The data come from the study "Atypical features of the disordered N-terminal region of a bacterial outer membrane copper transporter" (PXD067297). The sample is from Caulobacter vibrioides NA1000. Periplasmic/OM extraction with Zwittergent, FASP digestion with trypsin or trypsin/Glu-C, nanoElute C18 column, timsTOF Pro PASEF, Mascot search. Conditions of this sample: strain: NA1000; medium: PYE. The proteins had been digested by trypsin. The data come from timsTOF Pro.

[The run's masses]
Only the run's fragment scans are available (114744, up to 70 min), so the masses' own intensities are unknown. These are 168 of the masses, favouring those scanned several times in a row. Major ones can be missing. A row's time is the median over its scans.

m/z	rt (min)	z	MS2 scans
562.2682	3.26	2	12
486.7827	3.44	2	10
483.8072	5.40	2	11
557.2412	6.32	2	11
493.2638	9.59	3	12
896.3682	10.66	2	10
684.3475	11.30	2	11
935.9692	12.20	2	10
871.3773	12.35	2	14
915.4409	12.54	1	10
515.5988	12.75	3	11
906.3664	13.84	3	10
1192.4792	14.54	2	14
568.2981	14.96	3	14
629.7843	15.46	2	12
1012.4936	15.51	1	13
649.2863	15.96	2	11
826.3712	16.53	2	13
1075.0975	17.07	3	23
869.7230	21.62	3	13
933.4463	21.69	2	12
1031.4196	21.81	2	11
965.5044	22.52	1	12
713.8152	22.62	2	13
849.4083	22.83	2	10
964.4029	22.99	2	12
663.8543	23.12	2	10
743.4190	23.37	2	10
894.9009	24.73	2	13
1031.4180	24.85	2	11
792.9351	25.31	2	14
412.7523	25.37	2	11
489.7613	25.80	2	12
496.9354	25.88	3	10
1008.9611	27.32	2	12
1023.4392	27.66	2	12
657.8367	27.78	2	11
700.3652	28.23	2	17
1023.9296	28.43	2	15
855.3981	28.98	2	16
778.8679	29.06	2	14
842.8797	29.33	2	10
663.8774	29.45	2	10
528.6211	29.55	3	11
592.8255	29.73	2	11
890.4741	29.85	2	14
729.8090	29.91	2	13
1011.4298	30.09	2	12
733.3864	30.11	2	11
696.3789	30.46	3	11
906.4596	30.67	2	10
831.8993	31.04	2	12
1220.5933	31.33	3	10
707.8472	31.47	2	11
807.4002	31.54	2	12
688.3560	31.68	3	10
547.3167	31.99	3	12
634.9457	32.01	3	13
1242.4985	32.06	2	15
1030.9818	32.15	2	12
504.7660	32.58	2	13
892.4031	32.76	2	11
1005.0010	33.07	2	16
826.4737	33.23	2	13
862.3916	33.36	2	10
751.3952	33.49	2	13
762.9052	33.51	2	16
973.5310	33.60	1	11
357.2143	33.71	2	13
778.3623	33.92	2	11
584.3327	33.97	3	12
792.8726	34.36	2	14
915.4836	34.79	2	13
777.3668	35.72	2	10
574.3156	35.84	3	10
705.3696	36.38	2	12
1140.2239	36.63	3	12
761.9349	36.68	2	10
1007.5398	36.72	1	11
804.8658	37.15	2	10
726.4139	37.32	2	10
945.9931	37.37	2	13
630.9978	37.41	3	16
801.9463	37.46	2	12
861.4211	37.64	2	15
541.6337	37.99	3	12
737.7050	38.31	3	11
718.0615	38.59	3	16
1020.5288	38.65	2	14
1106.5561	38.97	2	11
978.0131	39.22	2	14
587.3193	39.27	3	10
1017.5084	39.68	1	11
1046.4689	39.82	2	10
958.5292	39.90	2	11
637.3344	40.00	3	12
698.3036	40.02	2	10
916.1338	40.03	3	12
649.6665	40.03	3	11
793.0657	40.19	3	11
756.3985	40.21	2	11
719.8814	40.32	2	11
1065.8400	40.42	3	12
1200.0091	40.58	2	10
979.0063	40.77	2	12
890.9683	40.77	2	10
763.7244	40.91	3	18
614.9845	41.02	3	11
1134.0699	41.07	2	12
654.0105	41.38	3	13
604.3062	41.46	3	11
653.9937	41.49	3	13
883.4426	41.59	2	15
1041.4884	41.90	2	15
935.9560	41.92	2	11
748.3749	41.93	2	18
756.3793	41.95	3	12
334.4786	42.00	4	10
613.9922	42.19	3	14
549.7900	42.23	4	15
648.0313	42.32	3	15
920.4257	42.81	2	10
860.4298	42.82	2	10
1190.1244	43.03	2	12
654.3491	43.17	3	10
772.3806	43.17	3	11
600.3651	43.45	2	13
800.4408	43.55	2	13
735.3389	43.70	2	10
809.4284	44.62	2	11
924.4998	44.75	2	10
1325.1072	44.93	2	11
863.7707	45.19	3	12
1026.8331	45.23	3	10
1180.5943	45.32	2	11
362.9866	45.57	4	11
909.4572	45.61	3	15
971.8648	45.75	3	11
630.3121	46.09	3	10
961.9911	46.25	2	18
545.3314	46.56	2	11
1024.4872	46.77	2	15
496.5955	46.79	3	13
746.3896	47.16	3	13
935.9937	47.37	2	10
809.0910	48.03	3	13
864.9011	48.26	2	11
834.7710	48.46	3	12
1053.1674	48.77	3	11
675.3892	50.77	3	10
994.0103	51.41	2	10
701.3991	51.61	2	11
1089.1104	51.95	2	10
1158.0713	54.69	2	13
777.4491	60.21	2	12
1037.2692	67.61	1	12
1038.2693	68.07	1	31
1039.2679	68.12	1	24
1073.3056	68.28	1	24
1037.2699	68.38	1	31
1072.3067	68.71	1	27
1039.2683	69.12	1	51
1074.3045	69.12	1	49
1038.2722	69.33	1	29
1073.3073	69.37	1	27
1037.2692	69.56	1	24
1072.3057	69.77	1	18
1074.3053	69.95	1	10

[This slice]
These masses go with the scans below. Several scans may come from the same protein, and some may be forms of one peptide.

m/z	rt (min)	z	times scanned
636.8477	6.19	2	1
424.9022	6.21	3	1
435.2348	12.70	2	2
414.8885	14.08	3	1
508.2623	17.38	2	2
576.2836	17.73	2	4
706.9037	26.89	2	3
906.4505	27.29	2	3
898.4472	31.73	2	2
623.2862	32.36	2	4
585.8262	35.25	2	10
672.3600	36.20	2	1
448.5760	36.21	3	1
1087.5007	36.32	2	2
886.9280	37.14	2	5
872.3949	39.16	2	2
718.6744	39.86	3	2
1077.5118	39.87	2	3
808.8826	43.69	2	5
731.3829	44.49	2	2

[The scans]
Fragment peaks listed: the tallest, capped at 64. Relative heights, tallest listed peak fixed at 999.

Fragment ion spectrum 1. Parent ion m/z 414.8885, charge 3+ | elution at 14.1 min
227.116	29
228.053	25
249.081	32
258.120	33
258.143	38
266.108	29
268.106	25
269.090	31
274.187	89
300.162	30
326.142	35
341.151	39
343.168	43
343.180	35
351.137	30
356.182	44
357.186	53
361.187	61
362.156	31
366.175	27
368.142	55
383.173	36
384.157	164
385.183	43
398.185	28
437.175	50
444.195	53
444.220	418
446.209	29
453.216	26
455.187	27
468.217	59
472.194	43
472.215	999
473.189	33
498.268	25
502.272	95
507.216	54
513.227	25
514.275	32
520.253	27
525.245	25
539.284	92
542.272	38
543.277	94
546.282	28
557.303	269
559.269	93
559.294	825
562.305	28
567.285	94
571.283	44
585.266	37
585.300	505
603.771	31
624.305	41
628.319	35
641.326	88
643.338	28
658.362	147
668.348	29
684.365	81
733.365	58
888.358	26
Ions assigned: b4+ = 472.215, y5+ = 559.294, b5+ = 585.300, a4+ = 444.220, a5+ = 557.303, y6+ = 658.362, y4+ = 502.272, b5-H2O+ = 567.285, y2+ = 274.187, b6+ = 684.365, b3+ = 343.168, int VGNN = 385.183, y5-NH3+ = 542.272, b3-NH3+ = 326.142, b4-NH3+ = 455.187
Candidate: ARDEIVGNNVR [99%]
From: Protein RecA (recA, B8H3I7)

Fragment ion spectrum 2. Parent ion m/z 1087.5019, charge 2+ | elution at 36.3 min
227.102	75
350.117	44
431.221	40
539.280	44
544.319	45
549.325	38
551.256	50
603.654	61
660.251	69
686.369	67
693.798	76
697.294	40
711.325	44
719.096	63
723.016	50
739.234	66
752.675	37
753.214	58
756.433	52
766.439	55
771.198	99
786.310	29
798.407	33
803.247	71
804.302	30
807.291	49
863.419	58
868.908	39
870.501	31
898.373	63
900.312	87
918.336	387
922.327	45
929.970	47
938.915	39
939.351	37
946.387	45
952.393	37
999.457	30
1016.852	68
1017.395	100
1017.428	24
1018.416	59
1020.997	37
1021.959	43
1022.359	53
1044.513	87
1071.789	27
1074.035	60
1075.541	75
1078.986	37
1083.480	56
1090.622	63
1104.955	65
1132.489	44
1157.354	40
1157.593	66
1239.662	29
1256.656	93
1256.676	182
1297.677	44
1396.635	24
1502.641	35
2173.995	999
Ions assigned: precursor+ = 2173.995, y9+ = 918.336, b11+ = 1256.676, y10+ = 1017.395, y9-H2O+ = 900.312, b9+ = 1044.513, b10+ = 1157.593, b16++ = 863.419, b5+ = 544.319, b4+ = 431.221, b19++ = 1020.997, precursor-NH3++ = 1078.986, y7+ = 804.302, b11-NH3+ = 1239.662
Candidate: SSQKIEEELLVGGPEEGEED [90%]
From: Protein RecA (recA, B8H3I7)

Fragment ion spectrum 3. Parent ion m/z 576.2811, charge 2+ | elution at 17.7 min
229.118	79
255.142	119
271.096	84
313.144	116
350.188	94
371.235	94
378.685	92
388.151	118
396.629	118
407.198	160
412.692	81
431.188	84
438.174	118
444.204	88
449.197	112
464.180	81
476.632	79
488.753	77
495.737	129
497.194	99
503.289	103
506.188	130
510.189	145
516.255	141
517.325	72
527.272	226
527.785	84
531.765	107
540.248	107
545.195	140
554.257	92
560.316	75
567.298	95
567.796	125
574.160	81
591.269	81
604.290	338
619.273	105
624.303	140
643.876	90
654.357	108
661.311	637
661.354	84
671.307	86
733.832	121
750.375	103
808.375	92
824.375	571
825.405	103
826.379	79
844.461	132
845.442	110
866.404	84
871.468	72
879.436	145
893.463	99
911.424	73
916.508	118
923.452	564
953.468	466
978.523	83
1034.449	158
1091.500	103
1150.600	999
Ions assigned: y7+ = 661.311, y8+ = 824.375, y9+ = 923.452, y6+ = 604.290, y8++ = 412.692, b2+ = 229.118
Candidate: VEVYGPESSGK [75%]; alternatively something else [25%]
From: Protein RecA (recA, B8H3I7), if the peptide is right

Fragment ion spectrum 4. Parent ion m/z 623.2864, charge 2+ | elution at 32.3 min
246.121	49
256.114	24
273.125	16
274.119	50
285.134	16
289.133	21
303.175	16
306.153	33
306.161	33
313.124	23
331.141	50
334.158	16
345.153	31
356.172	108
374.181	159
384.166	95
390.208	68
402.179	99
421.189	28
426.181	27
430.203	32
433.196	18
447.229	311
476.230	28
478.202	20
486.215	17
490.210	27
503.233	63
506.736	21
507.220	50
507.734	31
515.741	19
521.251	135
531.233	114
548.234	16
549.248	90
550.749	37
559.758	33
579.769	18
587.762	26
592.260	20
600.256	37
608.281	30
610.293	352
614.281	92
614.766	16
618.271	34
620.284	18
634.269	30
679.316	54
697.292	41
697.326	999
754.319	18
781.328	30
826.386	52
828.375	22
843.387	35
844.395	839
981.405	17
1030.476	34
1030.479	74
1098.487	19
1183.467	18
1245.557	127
Ions assigned: y6+ = 697.326, y7+ = 844.395, y5+ = 610.293, y4+ = 447.229, a4+ = 374.181, a5+ = 521.251, precursor+ = 1245.557, b5-H2O+ = 531.233, b4+ = 402.179, b4-H2O+ = 384.166, precursor-H2O++ = 614.281, b5+ = 549.248, y3+ = 390.208, y6-H2O+ = 679.316, y7-H2O+ = 826.386, int SW = 274.119, y8-NH3++ = 507.220, int GSW = 331.141, y9-NH3++ = 550.749, y8+ = 1030.476, b6-H2O+ = 618.271, y4-NH3+ = 430.203, b7-H2O+ = 781.328, int SWF = 421.189, y10++ = 587.762, y8-H2O++ = 506.736, y8++ = 515.741, precursor-NH3++ = 614.766, y2+ = 303.175
Candidate: AGSWFSYGSQR [99%]
From: Protein RecA (recA, B8H3I7)

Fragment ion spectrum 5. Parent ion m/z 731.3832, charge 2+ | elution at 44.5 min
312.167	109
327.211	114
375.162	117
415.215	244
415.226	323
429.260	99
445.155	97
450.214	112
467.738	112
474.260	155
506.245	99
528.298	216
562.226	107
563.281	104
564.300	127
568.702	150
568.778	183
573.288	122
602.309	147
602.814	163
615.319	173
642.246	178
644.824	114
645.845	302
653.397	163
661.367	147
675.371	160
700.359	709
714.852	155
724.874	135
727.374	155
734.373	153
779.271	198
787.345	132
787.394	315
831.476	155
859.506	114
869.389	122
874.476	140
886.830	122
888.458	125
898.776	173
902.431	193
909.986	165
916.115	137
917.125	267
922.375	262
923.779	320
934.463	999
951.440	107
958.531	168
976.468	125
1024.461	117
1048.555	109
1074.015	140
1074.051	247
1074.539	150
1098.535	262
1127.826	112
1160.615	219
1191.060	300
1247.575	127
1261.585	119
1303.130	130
Ions assigned: y8+ = 934.463, y6+ = 700.359, y7+ = 787.394, b4+ = 415.215, y10+ = 1160.615, b5+ = 528.298, b6+ = 675.371, y4+ = 474.260, y8++ = 467.738
Candidate: TAEILFSPEALDR [99%]
From: YceI/cytochrome b561 periplasmic protein (CCNA_03502, A0A0H3CF39)

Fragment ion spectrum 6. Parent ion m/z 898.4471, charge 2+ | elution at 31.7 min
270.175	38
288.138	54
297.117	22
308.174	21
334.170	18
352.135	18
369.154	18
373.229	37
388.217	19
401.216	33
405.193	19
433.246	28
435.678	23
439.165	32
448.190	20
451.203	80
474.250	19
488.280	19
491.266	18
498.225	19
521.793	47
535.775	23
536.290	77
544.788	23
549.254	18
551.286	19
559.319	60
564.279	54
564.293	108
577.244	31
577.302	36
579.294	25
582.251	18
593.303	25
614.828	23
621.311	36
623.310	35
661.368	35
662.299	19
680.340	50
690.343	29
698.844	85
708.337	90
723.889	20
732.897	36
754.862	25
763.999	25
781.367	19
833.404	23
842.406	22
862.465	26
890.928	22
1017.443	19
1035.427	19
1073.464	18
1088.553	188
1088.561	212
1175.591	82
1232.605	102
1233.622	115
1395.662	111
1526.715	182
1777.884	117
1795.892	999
Ions assigned: precursor+ = 1795.892, y11+ = 1088.561, y15+ = 1526.715, y14+ = 1395.662, y13+ = 1232.605, b7+ = 708.337, y12+ = 1175.591, int GVMY = 451.203, a5+ = 536.290, y6+ = 559.319, b5+ = 564.279, int GVM = 288.138, a7+ = 680.340, a4+ = 373.229, b6+ = 621.311, b4+ = 401.216, int MYGS = 439.165, y9+ = 862.465, y15-H2O++ = 754.862, y12-H2O++ = 579.294, y11++ = 544.788, y11-H2O++ = 535.775, y17-NH3++ = 833.404, int MYG = 352.135
Candidate: IGVMYGSPETTTGGNALK [90%]
From: Protein RecA (recA, B8H3I7)

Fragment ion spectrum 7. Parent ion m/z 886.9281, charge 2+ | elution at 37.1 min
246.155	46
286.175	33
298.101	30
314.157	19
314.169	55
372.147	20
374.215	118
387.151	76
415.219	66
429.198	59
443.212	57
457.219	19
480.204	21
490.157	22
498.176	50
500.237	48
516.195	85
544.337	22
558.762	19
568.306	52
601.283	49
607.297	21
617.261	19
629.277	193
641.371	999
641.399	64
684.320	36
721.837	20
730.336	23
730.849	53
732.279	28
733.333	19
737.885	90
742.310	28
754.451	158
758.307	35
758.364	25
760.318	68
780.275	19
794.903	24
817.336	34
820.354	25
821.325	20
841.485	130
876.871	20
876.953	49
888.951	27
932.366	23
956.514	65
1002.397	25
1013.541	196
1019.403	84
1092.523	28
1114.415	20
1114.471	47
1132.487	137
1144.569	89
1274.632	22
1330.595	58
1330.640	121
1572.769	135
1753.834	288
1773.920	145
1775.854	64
Ions assigned: y6+ = 641.371, y10+ = 1013.541, b6+ = 629.277, y7+ = 754.451, b11+ = 1132.487, y15+ = 1572.769, y8+ = 841.485, y13+ = 1330.640, y3+ = 374.215, y11+ = 1144.569, b10+ = 1019.403, b7+ = 760.318, a4+ = 415.219, y9+ = 956.514, int EIEG = 429.198, b4+ = 443.212, b3+ = 314.169, a6+ = 601.283, b5+ = 500.237, b11-H2O+ = 1114.471, y2+ = 246.155, b8+ = 817.336, a3+ = 286.175, b7-H2O+ = 742.310, y14++ = 730.336, b9+ = 932.366, y14-NH3++ = 721.837
Candidate: AEIEGEMGDSLPGLQAR [99%]
From: Protein RecA (recA, B8H3I7)

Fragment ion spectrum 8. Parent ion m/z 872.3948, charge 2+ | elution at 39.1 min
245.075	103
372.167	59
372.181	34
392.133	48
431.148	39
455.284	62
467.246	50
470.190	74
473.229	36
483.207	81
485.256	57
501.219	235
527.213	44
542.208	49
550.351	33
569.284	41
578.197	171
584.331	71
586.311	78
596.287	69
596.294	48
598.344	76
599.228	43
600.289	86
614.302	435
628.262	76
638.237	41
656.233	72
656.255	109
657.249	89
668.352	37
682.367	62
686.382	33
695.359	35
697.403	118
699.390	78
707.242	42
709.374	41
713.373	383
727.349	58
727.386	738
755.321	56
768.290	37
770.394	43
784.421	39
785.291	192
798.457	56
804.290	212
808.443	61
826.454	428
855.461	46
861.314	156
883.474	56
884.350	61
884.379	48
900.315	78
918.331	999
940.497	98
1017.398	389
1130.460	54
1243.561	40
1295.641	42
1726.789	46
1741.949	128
Compared with scan 2, this peptide measures about 430.21 Da lighter. Recurring here: that scan's y7+, y9+ and y10+. Moved by the same mass: that scan's b9+ to 614.302 (b5+ here), b10+ to 727.386 (b6+ here), b11+ to 826.454 (b7+ here).
Ions assigned: y9+ = 918.331, b6+ = 727.386, b5+ = 614.302, b7+ = 826.454, y10+ = 1017.398, b4+ = 501.219, y7+ = 804.290, y5+ = 578.197, y8+ = 861.314, y2-H2O+ = 245.075, b9+ = 940.497, b4-H2O+ = 483.207, a5+ = 586.311, a6+ = 699.390, y9-H2O+ = 900.315, int ELLV = 455.284, b7-H2O+ = 808.443, a7+ = 798.457, b8+ = 883.474, int PEEGE = 542.208, y3+ = 392.133, b5-H2O+ = 596.294, y6+ = 707.242, b12+ = 1295.641, b6-H2O+ = 709.374, y12+ = 1243.561, b3+ = 372.181
Candidate: IEEELLVGGPEEGEED [99%]
From: Protein RecA (recA, B8H3I7)

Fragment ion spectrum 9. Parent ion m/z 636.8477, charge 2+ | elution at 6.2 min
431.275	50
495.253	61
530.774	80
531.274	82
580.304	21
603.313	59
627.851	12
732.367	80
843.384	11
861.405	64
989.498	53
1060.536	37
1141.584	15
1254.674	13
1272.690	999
Ions assigned: precursor+ = 1272.690, y9++ isotope = 531.274, y9++ = 530.774, y6+ = 732.367, y7+ = 861.405, y8++ = 495.253, y5+ = 603.313, y8+ = 989.498, y3+ = 431.275, y9+ = 1060.536, y10++ = 580.304, y10-H2O+ = 1141.584, y7-H2O+ = 843.384
Candidate: LVAKEEGDKQR [99%]
From: Protein RecA (recA, B8H3I7)

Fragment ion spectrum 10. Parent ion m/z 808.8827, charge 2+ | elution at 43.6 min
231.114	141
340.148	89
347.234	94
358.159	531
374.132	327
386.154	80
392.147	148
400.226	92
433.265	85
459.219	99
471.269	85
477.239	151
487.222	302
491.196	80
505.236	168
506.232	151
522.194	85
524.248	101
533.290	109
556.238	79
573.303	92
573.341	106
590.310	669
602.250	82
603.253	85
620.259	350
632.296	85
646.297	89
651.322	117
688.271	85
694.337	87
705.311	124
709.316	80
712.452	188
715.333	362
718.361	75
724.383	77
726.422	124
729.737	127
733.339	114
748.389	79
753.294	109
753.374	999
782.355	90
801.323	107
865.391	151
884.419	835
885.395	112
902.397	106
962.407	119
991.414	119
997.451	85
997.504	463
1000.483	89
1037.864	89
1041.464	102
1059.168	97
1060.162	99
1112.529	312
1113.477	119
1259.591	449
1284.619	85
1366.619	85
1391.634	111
Ions assigned: y7+ = 753.374, y8+ = 884.419, y6+ = 590.310, b3+ = 358.159, y9+ = 997.504, y11+ = 1259.591, b6-H2O+ = 715.333, b5+ = 620.259, int EFD-H2O = 374.132, y10+ = 1112.529, b4-H2O+ = 487.222, b4+ = 505.236, int EFD = 392.147, b6+ = 733.339, y5+ = 533.290, y3+ = 347.234, b3-H2O+ = 340.148, b5-H2O+ = 602.250
Candidate: EVEFDIMYGEGISK [99%]
From: Protein RecA (recA, B8H3I7)

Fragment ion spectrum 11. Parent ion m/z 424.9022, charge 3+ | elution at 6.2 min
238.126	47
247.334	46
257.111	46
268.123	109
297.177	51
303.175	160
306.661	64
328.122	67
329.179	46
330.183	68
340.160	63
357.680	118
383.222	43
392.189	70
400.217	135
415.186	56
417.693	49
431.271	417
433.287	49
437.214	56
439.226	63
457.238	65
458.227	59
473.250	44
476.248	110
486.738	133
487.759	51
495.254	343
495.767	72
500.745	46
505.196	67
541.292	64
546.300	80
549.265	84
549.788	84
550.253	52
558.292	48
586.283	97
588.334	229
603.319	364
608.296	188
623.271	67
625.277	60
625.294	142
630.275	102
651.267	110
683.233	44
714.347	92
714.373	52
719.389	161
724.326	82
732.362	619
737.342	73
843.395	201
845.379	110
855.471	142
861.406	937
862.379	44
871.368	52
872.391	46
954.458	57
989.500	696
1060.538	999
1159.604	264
The same neutral mass as scan 9, at another charge and at about the same time. Shared peaks include that scan's y3+, y5+, y6+, y7+, y8+, y8++ and y9+.
Ions assigned: y9+ = 1060.538, y7+ = 861.406, y8+ = 989.500, y6+ = 732.362, y3+ = 431.271, y5+ = 603.319, y8++ = 495.254, y10+ = 1159.604, y7-H2O+ = 843.395, y2+ = 303.175, y8-NH3++ = 486.738, y6-H2O++ = 357.680, y6-H2O+ = 714.347, b10++ = 549.788, y4+ = 546.300, int AKEE = 458.227, int AKE = 329.179
Candidate: LVAKEEGDKQR [99%]
From: Protein RecA (recA, B8H3I7)

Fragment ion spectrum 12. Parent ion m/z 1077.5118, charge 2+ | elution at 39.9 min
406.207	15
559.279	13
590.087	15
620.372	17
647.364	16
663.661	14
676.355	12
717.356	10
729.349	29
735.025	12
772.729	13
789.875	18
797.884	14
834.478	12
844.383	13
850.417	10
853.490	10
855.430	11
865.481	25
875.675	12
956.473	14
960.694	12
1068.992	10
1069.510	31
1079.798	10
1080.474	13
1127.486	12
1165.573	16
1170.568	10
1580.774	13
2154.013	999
Ions assigned: precursor+ = 2154.013, y14++ = 789.875, y8+ = 956.473, precursor-NH3++ = 1068.992
Candidate: AGGTAAFVDAEHALDPSYAYK [60%]; alternatively something else [40%]
From: Protein RecA (recA, B8H3I7), if the peptide is right

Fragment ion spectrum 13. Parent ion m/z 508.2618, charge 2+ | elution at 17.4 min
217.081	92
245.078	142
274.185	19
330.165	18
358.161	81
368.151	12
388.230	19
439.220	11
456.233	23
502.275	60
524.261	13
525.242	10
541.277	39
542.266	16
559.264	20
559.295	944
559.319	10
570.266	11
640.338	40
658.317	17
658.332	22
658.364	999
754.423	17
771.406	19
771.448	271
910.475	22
Compared with scan 1, this peptide measures about 227.13 Da lighter. The peaks in common include that scan's y2+, y4+, y5+ and y6+. Moved by the same mass: that scan's b4+ to 245.078 (b2+ here), b5+ to 358.161 (b3+ here).
Ions assigned: y6+ = 658.364, y5+ = 559.295, y7+ = 771.448, b2+ = 245.078, a2+ = 217.081, b3+ = 358.161, y4+ = 502.275, y3+ = 388.230, y2+ = 274.185, a3+ = 330.165, y7-NH3+ = 754.423, y5-NH3+ = 542.266, b4-H2O+ = 439.220
Candidate: DEIVGNNVR [99%]
From: Protein RecA (recA, B8H3I7)

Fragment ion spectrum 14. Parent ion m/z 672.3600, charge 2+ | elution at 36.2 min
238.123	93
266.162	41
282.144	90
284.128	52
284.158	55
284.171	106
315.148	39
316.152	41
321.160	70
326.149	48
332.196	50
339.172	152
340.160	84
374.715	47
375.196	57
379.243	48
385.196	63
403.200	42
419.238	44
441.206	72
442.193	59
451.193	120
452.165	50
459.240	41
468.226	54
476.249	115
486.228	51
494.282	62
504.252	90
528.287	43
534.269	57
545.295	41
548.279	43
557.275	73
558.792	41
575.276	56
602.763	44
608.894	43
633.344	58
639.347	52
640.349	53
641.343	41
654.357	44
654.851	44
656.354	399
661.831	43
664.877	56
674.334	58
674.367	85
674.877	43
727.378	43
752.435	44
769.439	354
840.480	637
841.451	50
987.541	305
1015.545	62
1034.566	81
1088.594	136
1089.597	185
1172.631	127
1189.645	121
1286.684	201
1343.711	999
Ions assigned: precursor+ = 1343.711, y7+ = 840.480, y5+ = 656.354, y6+ = 769.439, y8+ = 987.541, y11+ = 1286.684, y9+ isotope = 1089.597, b4-H2O+ = 339.172, y9+ = 1088.594, y10-NH3+ = 1172.631, y10+ = 1189.645, a5+ = 476.249, y2+ = 284.171, b3-H2O+ = 238.123, b5+ = 504.252, b6-H2O+ = 557.275, y8++ = 494.282, b6+ = 575.276, b5-H2O+ = 486.228, int FAL = 332.196, y3-H2O+ = 379.243, y2-H2O+ = 266.162
Candidate: GPTTFALMQLHK [99%]
From: YceI/cytochrome b561 periplasmic protein (CCNA_03502, A0A0H3CF39)

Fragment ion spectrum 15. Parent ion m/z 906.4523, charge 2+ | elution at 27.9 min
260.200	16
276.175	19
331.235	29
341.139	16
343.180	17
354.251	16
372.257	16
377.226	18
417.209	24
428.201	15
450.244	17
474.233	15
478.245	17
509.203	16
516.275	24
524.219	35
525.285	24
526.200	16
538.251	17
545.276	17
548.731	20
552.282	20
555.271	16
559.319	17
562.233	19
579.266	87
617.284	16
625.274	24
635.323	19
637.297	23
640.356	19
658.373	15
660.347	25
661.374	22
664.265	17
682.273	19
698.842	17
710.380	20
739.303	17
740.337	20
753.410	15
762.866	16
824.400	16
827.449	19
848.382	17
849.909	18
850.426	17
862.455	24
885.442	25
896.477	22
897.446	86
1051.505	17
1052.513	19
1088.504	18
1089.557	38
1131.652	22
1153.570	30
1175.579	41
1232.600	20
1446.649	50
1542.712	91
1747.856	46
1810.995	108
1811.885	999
Compared with scan 6, the neutral mass is about 16.01 Da heavier. The peaks in common include scan 6's y6+, y9+, y12+ and y13+. Shifted by that mass: scan 6's y15+ to 1542.712.
Ions assigned: precursor+ = 1811.885, y15+ = 1542.712, precursor-H2O++ = 897.446, y12+ = 1175.579, y3+ = 331.235, y9+ = 862.455, b4+ = 417.209, b6+ = 637.297, y13+ = 1232.600, y17++ = 849.909, y6+ = 559.319, y2+ = 260.200, y15-H2O++ = 762.866
Candidate: IGVM[Oxidation]YGSPETTTGGNALK [90%]
From: Protein RecA (recA, B8H3I7)

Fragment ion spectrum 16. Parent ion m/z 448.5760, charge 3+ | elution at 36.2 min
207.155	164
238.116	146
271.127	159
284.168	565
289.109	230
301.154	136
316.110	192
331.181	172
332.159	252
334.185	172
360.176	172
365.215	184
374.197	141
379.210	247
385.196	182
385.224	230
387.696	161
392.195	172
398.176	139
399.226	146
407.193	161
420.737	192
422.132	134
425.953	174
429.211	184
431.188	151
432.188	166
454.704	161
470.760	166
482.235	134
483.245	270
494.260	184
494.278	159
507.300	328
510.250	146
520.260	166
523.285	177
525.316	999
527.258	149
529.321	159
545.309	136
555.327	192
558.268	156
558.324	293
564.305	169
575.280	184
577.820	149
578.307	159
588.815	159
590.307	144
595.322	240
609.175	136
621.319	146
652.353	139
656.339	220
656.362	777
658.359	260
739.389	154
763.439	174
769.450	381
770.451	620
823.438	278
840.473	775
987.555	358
The same neutral mass as scan 14, in a different charge state and at about the same time. Recurring here: scan 14's b6+, y2+, y5+, y6+, y7+, y8+ and y8++.
Ions assigned: y4+ = 525.316, y5+ = 656.362, y7+ = 840.473, y2+ = 284.168, y6+ = 769.450, y8+ = 987.555, y7-NH3+ = 823.438, int QLH = 379.210, y10++ = 595.322, y6++ = 385.224, y7++ = 420.737, b6+ = 575.280, y8++ = 494.278, b3-H2O+ = 238.116, int MQLH = 510.250, b11-H2O++ = 590.307
Candidate: GPTTFALMQLHK [99%]
From: YceI/cytochrome b561 periplasmic protein (CCNA_03502, A0A0H3CF39)

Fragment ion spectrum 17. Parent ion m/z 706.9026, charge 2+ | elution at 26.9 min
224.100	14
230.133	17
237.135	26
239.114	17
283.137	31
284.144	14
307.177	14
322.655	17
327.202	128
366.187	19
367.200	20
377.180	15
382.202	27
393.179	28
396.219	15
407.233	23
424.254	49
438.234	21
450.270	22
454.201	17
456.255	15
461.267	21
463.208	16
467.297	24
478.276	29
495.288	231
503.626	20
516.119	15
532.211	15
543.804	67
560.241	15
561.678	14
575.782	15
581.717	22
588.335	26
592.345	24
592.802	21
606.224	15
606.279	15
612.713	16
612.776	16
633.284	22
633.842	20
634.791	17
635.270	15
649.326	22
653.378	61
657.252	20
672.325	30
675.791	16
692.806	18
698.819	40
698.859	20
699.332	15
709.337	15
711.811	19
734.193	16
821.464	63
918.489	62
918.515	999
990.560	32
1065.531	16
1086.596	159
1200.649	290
Ions assigned: y9+ = 918.515, y12+ = 1200.649, b5+ = 495.288, y11+ = 1086.596, b3+ = 327.202, y11++ = 543.804, y8+ = 821.464, y6+ = 653.378, b4+ = 424.254, b6+ = 592.345, a5+ = 467.297, b4-NH3+ = 407.233
Candidate: LVNPAPPAPVGQPR [90%]
From: YceI/cytochrome b561 periplasmic protein (CCNA_03502, A0A0H3CF39)

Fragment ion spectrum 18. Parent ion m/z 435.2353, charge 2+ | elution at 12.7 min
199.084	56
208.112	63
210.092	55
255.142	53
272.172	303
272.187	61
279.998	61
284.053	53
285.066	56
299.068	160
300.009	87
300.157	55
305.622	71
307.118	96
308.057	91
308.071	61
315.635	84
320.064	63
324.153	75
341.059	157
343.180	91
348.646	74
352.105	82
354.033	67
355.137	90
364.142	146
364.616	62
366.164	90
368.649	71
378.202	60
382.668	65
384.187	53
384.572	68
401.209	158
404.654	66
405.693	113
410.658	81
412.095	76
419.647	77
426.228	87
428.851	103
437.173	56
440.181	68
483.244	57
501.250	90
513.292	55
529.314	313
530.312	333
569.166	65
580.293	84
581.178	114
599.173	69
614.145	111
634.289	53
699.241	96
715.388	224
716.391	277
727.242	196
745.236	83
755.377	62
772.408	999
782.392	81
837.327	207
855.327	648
Ions assigned: y6+ = 772.408, y4+ = 529.314, y2+ = 272.172, y5+ = 715.388, y3+ = 401.209, precursor-H2O++ = 426.228, b5-H2O+ = 580.293, y6-NH3+ = 755.377, y6-NH3++ = 378.202, y2-NH3+ = 255.142, y3-NH3+ = 384.187
Candidate: PGWKEPR [99%]
From: YceI/cytochrome b561 periplasmic protein (CCNA_03502, A0A0H3CF39)

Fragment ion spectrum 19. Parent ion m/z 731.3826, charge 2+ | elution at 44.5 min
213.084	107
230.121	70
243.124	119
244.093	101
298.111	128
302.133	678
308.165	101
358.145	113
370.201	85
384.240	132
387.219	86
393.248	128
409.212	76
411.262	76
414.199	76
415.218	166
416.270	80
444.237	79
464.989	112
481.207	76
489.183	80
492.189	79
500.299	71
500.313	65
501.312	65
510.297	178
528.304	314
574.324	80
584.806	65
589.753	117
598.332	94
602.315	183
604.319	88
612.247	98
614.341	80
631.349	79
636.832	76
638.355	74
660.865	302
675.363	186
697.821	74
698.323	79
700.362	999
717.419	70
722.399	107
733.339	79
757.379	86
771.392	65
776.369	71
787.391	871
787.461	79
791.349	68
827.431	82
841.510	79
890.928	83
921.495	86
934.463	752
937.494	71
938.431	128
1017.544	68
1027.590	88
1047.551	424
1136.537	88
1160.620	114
The same precursor as scan 5 and at about the same time. Recurring here: scan 5's b4+, b5+, b6+, y6+, y7+, y8+ and y10+.
Ions assigned: y6+ = 700.362, y7+ = 787.391, y8+ = 934.463, b3+ = 302.133, y9+ = 1047.551, b5+ = 528.304, b6+ = 675.363, b5-H2O+ = 510.297, b4+ = 415.218, y10+ = 1160.620, y11-NH3++ = 636.832
Candidate: TAEILFSPEALDR [90%]
From: YceI/cytochrome b561 periplasmic protein (CCNA_03502, A0A0H3CF39)

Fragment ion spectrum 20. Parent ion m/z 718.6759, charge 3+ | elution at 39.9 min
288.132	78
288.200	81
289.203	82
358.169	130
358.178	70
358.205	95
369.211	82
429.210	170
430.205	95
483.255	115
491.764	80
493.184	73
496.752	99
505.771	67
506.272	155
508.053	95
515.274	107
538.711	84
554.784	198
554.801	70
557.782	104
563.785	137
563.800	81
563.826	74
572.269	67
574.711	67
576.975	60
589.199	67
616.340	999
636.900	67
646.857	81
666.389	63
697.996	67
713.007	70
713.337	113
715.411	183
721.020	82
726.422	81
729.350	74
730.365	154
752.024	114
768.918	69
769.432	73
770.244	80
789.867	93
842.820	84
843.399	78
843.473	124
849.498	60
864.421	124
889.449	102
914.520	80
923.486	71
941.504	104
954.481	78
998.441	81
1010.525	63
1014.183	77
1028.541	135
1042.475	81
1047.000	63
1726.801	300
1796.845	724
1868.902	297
Ions assigned: y16+ = 1796.845, b6+ = 429.210, b5+ = 358.169, precursor-NH3+++ isotope = 713.337, y14++ = 789.867, y7+ = 843.399, precursor-NH3+++ = 713.007
Candidate: AGGTAAFVDAEHALDPSYAYK [60%]; alternatively something else [40%]
From: Protein RecA (recA, B8H3I7), if the peptide is right
Another precursor seems to contribute: IARPDLTSSSPIAQVGAAELR (3+), giving y6+ = 616.340, b6+ = 666.389, y7+ = 715.411, b9+ = 941.504, b10+ = 1028.541

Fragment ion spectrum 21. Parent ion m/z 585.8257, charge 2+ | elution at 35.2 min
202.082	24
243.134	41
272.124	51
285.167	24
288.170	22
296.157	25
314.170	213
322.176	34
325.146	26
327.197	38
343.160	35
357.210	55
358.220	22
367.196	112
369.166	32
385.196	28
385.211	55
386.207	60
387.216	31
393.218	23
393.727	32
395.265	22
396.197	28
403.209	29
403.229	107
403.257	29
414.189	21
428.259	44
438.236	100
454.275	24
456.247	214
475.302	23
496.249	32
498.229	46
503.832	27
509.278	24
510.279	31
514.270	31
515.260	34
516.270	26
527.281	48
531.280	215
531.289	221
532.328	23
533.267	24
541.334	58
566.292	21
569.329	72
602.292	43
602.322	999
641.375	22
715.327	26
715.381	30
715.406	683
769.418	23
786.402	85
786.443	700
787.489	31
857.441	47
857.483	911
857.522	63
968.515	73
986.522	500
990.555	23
Ions assigned: y5+ = 602.322, y8+ = 857.483, y7+ = 786.443, y6+ = 715.406, y9+ = 986.522, y4+ = 531.289, b5+ = 456.247, b3+ = 314.170, b4-H2O+ = 367.196, y3+ = 403.229, b5-H2O+ = 438.236, y9-H2O+ = 968.515, b6+ = 569.329, y3-NH3+ = 386.207, a6+ = 541.334, b4+ = 385.211, int EAA = 272.124, int LE = 243.134, y7++ = 393.727, y4-NH3+ = 514.270, b3-H2O+ = 296.157, y7-NH3+ = 769.418
Candidate: ALEAALAQIDR [99%]
From: Protein RecA (recA, B8H3I7)

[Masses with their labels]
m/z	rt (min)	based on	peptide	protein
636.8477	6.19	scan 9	LVAKEEGDKQR	recA
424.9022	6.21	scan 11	LVAKEEGDKQR	recA
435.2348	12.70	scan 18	PGWKEPR	YceI/cytochrome b561 periplasmic protein (A0A0H3CF39)
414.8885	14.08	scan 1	ARDEIVGNNVR	recA
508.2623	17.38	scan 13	DEIVGNNVR	recA
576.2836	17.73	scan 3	VEVYGPESSGK (uncertain)	recA, if the peptide is right
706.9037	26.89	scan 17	LVNPAPPAPVGQPR	YceI/cytochrome b561 periplasmic protein (A0A0H3CF39)
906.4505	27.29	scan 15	IGVM[Oxidation]YGSPETTTGGNALK	recA
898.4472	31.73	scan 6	IGVMYGSPETTTGGNALK	recA
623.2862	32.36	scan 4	AGSWFSYGSQR	recA
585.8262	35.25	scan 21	ALEAALAQIDR	recA
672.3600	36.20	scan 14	GPTTFALMQLHK	YceI/cytochrome b561 periplasmic protein (A0A0H3CF39)
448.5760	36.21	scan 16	GPTTFALMQLHK	YceI/cytochrome b561 periplasmic protein (A0A0H3CF39)
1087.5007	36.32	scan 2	SSQKIEEELLVGGPEEGEED	recA
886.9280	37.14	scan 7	AEIEGEMGDSLPGLQAR	recA
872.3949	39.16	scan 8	IEEELLVGGPEEGEED	recA
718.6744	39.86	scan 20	AGGTAAFVDAEHALDPSYAYK (uncertain)	recA, if the peptide is right
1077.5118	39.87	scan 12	AGGTAAFVDAEHALDPSYAYK (uncertain)	recA, if the peptide is right
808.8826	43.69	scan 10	EVEFDIMYGEGISK	recA
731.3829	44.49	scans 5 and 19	TAEILFSPEALDR	YceI/cytochrome b561 periplasmic protein (A0A0H3CF39)

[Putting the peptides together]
- Scans 1, 2, 4, 6, 7, 8, 9, 10, 11, 13, 15 and 21: 10 peptides of Protein RecA (recA, B8H3I7). These scans cover residues 9-30, 164-180, 210-227, 244-254, 268-281, 298-308 and 337-356 of its 356 residues. Scans 3, 12 and 20 may belong here too.
- Scans 5, 14, 16, 17, 18 and 19: 4 peptides of YceI/cytochrome b561 periplasmic protein (CCNA_03502, A0A0H3CF39). These scans cover residues 39-50, 68-81, 190-196 and 294-306 of its 427 residues.